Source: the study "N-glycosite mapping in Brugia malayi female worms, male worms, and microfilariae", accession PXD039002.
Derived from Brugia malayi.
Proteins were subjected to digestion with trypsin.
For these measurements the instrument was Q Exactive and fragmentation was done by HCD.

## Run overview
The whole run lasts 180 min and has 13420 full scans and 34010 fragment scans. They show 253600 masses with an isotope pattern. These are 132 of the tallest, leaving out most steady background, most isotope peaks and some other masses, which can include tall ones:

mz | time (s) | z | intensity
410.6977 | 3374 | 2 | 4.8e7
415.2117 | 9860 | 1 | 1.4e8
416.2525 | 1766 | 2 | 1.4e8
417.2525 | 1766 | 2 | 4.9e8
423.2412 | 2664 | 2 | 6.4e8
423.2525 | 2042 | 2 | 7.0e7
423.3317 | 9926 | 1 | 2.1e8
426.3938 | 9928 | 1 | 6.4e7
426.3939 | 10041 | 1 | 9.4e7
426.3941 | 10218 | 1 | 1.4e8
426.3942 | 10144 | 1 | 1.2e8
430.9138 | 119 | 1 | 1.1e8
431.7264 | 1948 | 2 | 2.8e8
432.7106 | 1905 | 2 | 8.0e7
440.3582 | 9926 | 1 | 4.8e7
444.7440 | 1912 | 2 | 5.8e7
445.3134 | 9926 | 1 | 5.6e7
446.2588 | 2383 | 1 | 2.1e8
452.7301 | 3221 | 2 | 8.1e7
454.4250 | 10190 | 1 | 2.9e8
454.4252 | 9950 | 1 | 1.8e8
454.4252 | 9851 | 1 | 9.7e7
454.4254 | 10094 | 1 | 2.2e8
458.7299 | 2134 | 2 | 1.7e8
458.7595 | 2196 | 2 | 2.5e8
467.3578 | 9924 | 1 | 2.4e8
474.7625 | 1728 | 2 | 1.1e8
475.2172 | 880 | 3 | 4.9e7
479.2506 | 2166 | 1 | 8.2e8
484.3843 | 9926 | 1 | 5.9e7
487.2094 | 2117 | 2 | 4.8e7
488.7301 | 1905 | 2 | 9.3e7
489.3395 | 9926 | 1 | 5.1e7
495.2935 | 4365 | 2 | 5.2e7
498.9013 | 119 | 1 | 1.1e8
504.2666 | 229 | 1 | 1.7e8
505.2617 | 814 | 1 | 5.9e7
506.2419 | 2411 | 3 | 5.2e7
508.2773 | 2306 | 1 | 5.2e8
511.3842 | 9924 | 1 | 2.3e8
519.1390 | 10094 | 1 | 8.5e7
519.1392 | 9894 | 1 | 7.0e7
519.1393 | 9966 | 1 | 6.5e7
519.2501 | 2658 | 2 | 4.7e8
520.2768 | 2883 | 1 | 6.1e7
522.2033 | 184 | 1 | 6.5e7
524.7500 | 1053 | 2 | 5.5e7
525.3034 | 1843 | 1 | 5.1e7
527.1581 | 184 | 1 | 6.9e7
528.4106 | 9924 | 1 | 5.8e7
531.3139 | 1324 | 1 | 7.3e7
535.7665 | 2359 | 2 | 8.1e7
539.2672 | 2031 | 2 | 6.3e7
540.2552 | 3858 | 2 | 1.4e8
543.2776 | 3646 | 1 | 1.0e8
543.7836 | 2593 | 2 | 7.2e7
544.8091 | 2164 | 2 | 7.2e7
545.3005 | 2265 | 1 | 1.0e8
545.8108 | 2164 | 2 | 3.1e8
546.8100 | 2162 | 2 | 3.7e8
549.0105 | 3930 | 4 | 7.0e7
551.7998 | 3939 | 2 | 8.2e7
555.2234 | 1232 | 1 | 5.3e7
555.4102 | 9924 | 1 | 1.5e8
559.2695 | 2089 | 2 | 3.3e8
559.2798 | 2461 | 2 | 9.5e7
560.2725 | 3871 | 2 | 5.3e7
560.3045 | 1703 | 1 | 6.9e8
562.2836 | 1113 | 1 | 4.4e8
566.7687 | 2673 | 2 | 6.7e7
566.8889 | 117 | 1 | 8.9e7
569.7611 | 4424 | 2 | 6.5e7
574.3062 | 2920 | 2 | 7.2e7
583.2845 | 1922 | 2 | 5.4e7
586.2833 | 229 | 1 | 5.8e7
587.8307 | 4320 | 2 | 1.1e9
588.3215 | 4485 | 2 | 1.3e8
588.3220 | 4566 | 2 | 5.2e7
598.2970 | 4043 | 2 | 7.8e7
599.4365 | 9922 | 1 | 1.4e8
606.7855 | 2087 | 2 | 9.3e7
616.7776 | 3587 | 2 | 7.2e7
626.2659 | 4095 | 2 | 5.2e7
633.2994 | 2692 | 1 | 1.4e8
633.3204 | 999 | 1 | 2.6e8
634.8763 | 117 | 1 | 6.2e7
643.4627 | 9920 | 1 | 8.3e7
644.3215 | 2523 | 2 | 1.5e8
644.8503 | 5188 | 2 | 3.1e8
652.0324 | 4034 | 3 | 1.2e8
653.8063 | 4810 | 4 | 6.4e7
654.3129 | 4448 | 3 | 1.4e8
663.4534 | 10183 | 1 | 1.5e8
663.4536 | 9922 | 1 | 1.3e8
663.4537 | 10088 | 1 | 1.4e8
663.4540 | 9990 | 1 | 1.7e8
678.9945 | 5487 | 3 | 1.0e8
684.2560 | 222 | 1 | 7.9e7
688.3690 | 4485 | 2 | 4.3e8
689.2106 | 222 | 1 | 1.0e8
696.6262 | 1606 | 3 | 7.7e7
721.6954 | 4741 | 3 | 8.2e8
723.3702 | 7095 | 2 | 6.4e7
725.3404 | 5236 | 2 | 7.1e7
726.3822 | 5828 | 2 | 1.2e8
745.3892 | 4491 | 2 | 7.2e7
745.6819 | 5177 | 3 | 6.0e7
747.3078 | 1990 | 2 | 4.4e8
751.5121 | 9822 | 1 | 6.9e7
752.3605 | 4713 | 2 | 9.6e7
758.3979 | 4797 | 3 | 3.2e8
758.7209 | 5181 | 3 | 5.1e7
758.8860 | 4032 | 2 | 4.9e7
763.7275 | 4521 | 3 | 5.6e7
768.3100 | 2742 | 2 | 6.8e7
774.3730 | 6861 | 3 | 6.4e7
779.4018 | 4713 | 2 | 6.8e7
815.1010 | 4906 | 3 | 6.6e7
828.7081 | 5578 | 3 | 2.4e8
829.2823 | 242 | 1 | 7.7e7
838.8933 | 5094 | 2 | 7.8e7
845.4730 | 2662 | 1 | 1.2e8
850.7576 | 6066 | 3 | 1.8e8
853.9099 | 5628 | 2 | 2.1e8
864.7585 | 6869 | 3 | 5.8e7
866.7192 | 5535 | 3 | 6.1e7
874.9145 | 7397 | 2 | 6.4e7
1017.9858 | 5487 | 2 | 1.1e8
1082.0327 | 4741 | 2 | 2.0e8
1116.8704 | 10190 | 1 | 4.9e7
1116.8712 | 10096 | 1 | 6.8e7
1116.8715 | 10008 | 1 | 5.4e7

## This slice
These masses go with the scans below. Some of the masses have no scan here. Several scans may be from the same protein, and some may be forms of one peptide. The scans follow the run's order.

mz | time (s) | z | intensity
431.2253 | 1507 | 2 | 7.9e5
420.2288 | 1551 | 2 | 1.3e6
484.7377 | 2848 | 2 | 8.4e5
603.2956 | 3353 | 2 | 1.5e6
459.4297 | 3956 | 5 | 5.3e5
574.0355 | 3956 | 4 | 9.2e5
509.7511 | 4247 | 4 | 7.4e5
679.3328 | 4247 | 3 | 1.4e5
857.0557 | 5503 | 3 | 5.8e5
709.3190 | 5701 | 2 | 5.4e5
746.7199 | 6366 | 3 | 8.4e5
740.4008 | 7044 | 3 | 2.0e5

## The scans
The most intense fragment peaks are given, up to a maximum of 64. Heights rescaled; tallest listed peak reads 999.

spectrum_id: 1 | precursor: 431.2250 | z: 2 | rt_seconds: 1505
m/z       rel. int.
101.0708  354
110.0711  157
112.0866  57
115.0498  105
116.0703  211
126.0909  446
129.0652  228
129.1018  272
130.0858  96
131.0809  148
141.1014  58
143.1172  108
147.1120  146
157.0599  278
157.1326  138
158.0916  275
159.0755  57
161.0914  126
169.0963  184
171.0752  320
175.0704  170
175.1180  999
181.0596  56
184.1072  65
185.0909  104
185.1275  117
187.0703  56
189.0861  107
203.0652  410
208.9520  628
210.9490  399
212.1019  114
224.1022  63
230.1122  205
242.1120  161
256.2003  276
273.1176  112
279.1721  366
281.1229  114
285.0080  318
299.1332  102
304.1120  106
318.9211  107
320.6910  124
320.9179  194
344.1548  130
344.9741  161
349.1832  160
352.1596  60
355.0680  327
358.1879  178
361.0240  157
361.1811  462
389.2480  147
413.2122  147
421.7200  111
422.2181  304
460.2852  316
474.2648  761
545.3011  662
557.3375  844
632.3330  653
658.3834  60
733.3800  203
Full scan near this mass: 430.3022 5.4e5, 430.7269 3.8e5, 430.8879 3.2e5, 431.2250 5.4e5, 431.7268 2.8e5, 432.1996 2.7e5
Labelled peaks: 101.0708 -> a2; 112.0866 -> immonium R-NH3; 129.0652 -> b2; 158.0916 -> y1-NH3; 175.1180 -> y1; 212.1019 -> b3-H2O; 230.1122 -> b3; 273.1176 -> y2-NH3; 299.1332 -> b4-H2O; 344.1548 -> y3-NH3; 358.1879 -> y7-H2O 2+; 361.1811 -> y3; 422.2181 -> prec-H2O 2+; 474.2648 -> y4; 545.3011 -> y5; 632.3330 -> y6; 733.3800 -> y7
Plausible peptides:
  GATSALADR | high, 99%

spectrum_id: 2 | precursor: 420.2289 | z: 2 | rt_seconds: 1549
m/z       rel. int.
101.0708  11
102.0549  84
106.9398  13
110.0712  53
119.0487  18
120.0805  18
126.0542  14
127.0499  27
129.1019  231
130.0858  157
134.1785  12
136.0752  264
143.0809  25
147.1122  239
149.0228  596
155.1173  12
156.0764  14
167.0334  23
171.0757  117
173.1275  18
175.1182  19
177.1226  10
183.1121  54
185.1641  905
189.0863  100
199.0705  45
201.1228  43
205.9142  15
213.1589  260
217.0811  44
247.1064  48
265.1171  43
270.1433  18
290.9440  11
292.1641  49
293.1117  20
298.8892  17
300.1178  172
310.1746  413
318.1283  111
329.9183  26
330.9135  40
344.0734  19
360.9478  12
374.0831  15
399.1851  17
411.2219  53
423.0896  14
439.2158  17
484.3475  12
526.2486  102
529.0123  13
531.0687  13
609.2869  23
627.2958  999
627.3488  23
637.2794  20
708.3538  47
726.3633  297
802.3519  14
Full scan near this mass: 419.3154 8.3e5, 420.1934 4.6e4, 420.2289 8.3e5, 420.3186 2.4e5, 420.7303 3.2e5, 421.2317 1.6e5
Labelled peaks: 102.0549 -> immonium E; 129.1019 -> y1-H2O; 130.0858 -> y1-NH3; 136.0752 -> immonium Y; 147.1122 -> y1; 171.0757 -> int TS-H2O; 173.1275 -> int VT-CO; 183.1121 -> int VT-H2O; 185.1641 -> a2; 189.0863 -> int TS; 199.0705 -> int SE-H2O; 201.1228 -> int VT; 213.1589 -> b2; 217.0811 -> int SE; 265.1171 -> int EY-CO; 292.1641 -> y2-H2O; 293.1117 -> int EY; 300.1178 -> int TSE-H2O; 310.1746 -> y2; 318.1283 -> int TSE; 411.2219 -> prec-H2O 2+; 439.2158 -> y3; 526.2486 -> y4; 609.2869 -> y5-H2O; 627.2958 -> y5; 708.3538 -> y6-H2O; 726.3633 -> y6
Plausible peptides:
  IVTSEYK | high, 99%

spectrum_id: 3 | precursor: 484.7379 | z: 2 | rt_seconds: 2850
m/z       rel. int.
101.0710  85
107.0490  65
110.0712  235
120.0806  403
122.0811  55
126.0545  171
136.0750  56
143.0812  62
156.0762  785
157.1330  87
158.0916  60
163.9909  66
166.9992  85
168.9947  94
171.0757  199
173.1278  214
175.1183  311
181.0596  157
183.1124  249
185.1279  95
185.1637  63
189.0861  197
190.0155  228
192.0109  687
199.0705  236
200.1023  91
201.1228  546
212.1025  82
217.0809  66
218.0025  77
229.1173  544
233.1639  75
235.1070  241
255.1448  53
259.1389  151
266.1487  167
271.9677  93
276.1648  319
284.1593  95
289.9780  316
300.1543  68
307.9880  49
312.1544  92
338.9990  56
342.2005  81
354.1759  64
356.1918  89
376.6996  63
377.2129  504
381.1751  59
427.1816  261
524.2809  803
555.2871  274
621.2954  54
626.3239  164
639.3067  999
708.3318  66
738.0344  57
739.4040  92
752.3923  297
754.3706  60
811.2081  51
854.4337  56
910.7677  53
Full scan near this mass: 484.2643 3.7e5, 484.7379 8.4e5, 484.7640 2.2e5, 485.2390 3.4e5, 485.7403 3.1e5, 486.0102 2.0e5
Labelled peaks: 120.0806 -> immonium F; 158.0916 -> y1-NH3; 175.1183 -> y1; 189.0861 -> a2; 199.0705 -> b2-H2O; 217.0809 -> b2; 259.1389 -> y2-NH3; 276.1648 -> y2; 312.1544 -> b3-H2O; 376.6996 -> y6 2+; 377.2129 -> y3; 427.1816 -> b4-H2O; 524.2809 -> y4; 621.2954 -> y5-H2O; 639.3067 -> y5; 752.3923 -> y6
Plausible peptides:
  ESIDFTTR | high, 99%

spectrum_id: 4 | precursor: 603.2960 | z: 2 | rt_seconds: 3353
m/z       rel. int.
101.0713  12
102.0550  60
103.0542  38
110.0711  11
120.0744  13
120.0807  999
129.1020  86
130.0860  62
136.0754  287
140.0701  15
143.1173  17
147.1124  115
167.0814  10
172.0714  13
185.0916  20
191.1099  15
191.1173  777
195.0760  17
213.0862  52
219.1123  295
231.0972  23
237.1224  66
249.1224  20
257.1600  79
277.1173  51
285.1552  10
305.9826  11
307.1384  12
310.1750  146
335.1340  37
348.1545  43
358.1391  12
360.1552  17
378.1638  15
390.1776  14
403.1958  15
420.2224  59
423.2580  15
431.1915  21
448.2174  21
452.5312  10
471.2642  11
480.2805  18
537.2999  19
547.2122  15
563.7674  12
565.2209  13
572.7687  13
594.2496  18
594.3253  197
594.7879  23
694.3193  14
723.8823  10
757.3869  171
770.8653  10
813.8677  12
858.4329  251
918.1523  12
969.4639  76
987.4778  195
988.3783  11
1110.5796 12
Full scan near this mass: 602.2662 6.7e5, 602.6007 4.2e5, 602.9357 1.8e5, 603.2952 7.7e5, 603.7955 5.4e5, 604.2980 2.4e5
Labelled peaks: 102.0550 -> immonium E; 120.0807 -> immonium F; 129.1020 -> y1-H2O; 130.0860 -> y1-NH3; 136.0754 -> immonium Y; 147.1124 -> y1; 172.0714 -> int GGG; 191.1173 -> a2; 213.0862 -> int ET-H2O; 219.1123 -> b2; 231.0972 -> int ET; 249.1224 -> int FE-CO; 277.1173 -> int FE; 285.1552 -> int GGGI; 310.1750 -> y2; 335.1340 -> int YGGG; 348.1545 -> b3; 360.1552 -> int FET-H2O; 378.1638 -> int FET; 423.2580 -> y3; 431.1915 -> b4-H2O; 480.2805 -> y4; 537.2999 -> y5; 594.2496 -> b5-H2O; 594.3253 -> y6; 757.3869 -> y7; 858.4329 -> y8; 969.4639 -> y9-H2O; 987.4778 -> y9
Plausible peptides:
  AFETYGGGIYK | high, 99%

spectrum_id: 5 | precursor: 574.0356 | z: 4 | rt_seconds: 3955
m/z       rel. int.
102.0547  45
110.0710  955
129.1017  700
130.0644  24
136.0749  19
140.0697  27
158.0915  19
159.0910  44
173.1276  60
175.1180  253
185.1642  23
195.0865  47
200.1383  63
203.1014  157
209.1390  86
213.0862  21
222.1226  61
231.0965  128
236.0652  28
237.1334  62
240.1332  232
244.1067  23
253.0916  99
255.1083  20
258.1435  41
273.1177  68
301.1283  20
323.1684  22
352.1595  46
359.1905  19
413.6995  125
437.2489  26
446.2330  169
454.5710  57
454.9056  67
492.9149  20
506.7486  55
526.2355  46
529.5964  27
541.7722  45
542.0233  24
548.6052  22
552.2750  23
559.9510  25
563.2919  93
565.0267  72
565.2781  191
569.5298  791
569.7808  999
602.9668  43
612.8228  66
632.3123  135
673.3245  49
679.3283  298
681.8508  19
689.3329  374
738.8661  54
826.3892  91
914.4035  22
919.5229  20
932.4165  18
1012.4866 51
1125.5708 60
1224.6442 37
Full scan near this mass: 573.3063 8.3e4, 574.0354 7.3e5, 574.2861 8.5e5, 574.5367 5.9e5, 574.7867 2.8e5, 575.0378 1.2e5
Labelled peaks: 102.0547 -> a1; 110.0710 -> immonium H; 158.0915 -> y1-NH3; 159.0910 -> immonium W; 175.1180 -> y1; 195.0865 -> int HG; 203.1014 -> int TE-CO; 209.1390 -> int HV-CO; 213.0862 -> int TE-H2O; 231.0965 -> int TE; 237.1334 -> int HV; 240.1332 -> b2-H2O; 244.1067 -> int GW; 253.0916 -> int DH; 258.1435 -> b2; 273.1177 -> y2-NH3; 301.1283 -> int GWG; 352.1595 -> int DHV; 359.1905 -> b3; 413.6995 -> y7 2+; 437.2489 -> int HVIS; 446.2330 -> y4; 454.5710 -> y12 3+; 454.9056 -> y12 3+ 13C; 492.9149 -> y13 3+; 506.7486 -> y9 2+; 526.2355 -> b9-H2O 2+; 541.7722 -> y19 4+; 542.0233 -> y19 4+ 13C; 563.2919 -> y10 2+; 569.5298 -> prec-H2O 4+; 569.7808 -> prec-NH3 4+; 612.8228 -> y11 2+; 632.3123 -> y5; 679.3283 -> y18 3+; 689.3329 -> y6; 738.8661 -> y13 2+; 826.3892 -> y7; 914.4035 -> b8-H2O; 932.4165 -> b8; 1012.4866 -> y9; 1125.5708 -> y10; 1224.6442 -> y11
Plausible peptides:
  EKTEESIDHVISVHGWGVDR | high, 99%

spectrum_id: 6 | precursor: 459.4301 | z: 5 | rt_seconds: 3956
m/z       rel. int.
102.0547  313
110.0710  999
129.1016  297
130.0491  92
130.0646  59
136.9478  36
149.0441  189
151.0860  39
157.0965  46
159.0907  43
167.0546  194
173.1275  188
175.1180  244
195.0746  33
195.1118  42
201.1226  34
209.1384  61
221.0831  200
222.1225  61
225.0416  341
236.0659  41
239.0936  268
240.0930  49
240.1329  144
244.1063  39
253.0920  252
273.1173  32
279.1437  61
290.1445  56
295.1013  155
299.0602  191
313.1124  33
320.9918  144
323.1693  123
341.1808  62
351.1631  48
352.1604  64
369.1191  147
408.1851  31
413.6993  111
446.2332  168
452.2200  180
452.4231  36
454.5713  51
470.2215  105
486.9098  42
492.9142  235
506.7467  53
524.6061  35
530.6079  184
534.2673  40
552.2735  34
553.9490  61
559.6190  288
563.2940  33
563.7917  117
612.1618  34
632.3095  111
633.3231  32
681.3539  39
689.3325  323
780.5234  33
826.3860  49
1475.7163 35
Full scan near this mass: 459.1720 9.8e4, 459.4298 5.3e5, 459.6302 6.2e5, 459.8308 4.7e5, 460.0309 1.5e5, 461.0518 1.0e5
Same neutral mass as scan 5, at another charge and at about the same time. The peaks in common include scan 5's y5, y6, y7, y7 2+, y9 2+, y10 2+, y12 3+ and y13 3+.
Labelled peaks: 102.0547 -> a1; 110.0710 -> immonium H; 129.1016 -> int GV-CO; 157.0965 -> int GV; 159.0907 -> immonium W; 173.1275 -> int SI-CO; 175.1180 -> y1; 195.1118 -> y3 2+; 201.1226 -> int SI; 240.1329 -> b2-H2O; 244.1063 -> int GW; 253.0920 -> int DH; 273.1173 -> y2-NH3; 290.1445 -> y2; 341.1808 -> b3-H2O; 352.1604 -> int DHV; 413.6993 -> y7 2+; 446.2332 -> y4; 454.5713 -> y12 3+; 470.2215 -> b4-H2O; 492.9142 -> y13 3+; 506.7467 -> y9 2+; 530.6079 -> y14 3+; 559.6190 -> y15 3+; 563.2940 -> y10 2+; 632.3095 -> y5; 681.3539 -> y12 2+; 689.3325 -> y6; 826.3860 -> y7
Plausible peptides:
  EKTEESIDHVISVHGWGVDR | high, 99%

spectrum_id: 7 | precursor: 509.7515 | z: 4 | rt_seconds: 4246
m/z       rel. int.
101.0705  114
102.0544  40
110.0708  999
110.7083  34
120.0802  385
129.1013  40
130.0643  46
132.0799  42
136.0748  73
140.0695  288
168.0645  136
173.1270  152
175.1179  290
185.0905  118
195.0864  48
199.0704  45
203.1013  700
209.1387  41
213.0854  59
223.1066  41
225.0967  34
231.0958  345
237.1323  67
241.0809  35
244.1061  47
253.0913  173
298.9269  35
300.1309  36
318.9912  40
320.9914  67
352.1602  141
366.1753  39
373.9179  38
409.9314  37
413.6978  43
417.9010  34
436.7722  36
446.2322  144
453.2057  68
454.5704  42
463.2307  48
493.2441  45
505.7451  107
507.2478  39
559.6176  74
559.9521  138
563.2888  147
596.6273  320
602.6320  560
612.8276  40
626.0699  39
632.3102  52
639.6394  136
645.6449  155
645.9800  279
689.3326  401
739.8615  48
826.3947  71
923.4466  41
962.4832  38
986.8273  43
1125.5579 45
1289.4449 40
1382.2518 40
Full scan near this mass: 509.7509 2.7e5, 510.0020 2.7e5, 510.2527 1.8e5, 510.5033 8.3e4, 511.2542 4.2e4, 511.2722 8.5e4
Relative to scan 5, the neutral mass is about 257.14 Da lighter. The peaks in common include that scan's y4, y5, y6, y7, y7 2+, y10 2+, y11 2+ and y12 3+.
Labelled peaks: 102.0544 -> immonium E; 110.0708 -> immonium H; 175.1179 -> y1; 195.0864 -> int HG; 203.1013 -> a2; 209.1387 -> int HV-CO; 213.0854 -> b2-H2O; 225.0967 -> int DH-CO; 231.0958 -> b2; 237.1323 -> int HV; 244.1061 -> int GW; 253.0913 -> int DH; 352.1602 -> int DHV; 366.1753 -> int IDH; 413.6978 -> y7 2+; 446.2322 -> y4; 453.2057 -> int SIDH; 454.5704 -> y12 3+; 463.2307 -> y8 2+; 559.6176 -> y15 3+; 559.9521 -> y15 3+ 13C; 563.2888 -> y10 2+; 602.6320 -> y16 3+; 612.8276 -> y11 2+; 632.3102 -> y5; 645.6449 -> y17 3+; 645.9800 -> y17 3+ 13C; 689.3326 -> y6; 826.3947 -> y7
Plausible peptides:
  TEESIDHVISVHGWGVDR | high, 99%

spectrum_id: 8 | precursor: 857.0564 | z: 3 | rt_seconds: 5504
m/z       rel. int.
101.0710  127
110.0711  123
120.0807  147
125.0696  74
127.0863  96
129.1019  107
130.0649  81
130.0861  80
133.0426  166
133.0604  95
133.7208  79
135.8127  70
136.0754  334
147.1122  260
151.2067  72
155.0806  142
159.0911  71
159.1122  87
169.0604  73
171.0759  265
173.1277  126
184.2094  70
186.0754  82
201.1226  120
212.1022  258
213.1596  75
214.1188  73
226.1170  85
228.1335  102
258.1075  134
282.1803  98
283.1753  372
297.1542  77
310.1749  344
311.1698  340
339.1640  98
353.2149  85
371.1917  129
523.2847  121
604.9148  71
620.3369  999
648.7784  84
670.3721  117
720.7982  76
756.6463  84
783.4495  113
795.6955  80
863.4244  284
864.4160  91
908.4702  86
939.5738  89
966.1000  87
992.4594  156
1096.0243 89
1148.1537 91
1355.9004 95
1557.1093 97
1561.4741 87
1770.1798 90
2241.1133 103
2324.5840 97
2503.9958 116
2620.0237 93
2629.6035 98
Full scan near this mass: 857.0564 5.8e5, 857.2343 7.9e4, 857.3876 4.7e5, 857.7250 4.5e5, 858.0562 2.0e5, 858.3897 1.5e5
Labelled peaks: 101.0710 -> immonium Q; 129.1019 -> y1-H2O; 130.0861 -> y1-NH3; 133.0426 -> immonium C(cam); 136.0754 -> immonium Y; 147.1122 -> y1; 173.1277 -> a2; 201.1226 -> b2; 212.1022 -> int PGG; 214.1188 -> int GGV; 282.1803 -> b3-H2O; 310.1749 -> y2; 311.1698 -> int PGGV; 371.1917 -> int QEI; 523.2847 -> y5; 620.3369 -> y6; 648.7784 -> y13 2+; 670.3721 -> b6; 720.7982 -> y15 2+; 783.4495 -> b7; 863.4244 -> y9; 992.4594 -> y10
Plausible peptides:
  LSVQEIIDC(+57.02)AGSGSC(+57.02)EGGEPGGVYK | fairly high, 90%

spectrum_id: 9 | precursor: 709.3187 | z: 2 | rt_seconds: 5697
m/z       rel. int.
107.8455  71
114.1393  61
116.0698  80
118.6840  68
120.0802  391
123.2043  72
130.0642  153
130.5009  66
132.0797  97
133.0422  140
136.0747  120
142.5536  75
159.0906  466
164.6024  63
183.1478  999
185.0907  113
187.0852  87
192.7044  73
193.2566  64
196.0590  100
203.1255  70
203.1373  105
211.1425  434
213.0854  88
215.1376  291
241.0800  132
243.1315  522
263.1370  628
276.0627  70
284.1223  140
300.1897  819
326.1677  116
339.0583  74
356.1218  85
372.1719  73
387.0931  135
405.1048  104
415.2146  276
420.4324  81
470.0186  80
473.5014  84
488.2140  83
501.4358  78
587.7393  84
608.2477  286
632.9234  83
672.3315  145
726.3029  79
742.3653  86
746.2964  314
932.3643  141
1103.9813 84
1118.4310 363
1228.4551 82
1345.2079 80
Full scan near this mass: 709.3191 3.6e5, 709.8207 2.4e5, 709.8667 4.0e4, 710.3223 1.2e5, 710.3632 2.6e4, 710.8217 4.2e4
Labelled peaks: 133.0422 -> immonium C(cam); 159.0906 -> immonium W; 203.1373 -> y2; 215.1376 -> a2; 243.1315 -> b2; 284.1223 -> int ADP; 300.1897 -> y3; 326.1677 -> int DPI; 372.1719 -> b3; 387.0931 -> int EDC(+57.02)-H2O; 405.1048 -> int EDC(+57.02); 415.2146 -> y4; 672.3315 -> y6; 746.2964 -> b6; 932.3643 -> b7; 1118.4310 -> b9
Plausible peptides:
  IEEDC(+57.02)VWADPIA | high, 99%

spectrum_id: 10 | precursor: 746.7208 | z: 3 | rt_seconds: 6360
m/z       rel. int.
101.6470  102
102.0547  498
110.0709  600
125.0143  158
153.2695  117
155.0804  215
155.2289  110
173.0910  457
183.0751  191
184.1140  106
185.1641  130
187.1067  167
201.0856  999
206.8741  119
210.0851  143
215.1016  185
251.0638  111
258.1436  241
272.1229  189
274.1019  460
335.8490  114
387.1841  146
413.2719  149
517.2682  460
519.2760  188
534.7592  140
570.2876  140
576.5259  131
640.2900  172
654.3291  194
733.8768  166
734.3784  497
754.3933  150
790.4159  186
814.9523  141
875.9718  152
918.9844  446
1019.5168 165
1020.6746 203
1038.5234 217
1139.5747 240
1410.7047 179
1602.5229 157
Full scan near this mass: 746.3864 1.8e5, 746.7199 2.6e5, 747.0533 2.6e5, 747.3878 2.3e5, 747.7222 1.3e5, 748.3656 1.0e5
Labelled peaks: no assignments
Plausible peptides: unidentified

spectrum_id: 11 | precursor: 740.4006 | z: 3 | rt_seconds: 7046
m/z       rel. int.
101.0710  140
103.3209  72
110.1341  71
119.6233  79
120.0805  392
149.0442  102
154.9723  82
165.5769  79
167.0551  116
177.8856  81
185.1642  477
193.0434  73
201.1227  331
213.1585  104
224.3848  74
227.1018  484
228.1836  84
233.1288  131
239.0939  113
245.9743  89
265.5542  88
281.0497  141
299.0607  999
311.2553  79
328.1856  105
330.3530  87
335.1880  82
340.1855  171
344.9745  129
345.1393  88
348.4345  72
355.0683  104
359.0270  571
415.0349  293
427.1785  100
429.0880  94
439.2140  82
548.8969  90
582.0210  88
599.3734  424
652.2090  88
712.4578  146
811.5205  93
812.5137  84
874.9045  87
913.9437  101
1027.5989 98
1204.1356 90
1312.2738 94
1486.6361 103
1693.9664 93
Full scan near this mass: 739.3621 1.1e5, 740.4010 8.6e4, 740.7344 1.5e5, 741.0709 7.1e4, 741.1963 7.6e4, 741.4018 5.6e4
Labelled peaks: no assignments
Plausible peptides: none found

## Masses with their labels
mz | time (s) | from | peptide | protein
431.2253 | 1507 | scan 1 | GATSALADR | CPZ-1
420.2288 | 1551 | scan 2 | IVTSEYK | CPZ-1
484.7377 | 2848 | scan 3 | ESIDFTTR | CPZ-1
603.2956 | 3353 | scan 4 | AFETYGGGIYK | CPZ-1
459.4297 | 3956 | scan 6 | EKTEESIDHVISVHGWGVDR | CPZ-1
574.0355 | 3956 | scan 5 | EKTEESIDHVISVHGWGVDR | CPZ-1
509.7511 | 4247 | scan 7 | TEESIDHVISVHGWGVDR | CPZ-1
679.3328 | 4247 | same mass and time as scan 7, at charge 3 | TEESIDHVISVHGWGVDR | CPZ-1
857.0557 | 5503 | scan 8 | LSVQEIIDC(+57.02)AGSGSC(+57.02)EGGEPGGVYK | CPZ-1
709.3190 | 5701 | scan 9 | IEEDC(+57.02)VWADPIA | CPZ-1
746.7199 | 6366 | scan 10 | unassigned | -
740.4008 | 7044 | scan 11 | unassigned | -

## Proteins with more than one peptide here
- Scans 1, 2, 3, 4, 5, 6, 7, 8 and 9: 8 peptides of cathepsin X (CPZ-1, Q6E7B0). These scans cover residues 24-31, 105-113, 127-151, 229-259, 284-290 and 300-311 of its 311 residues.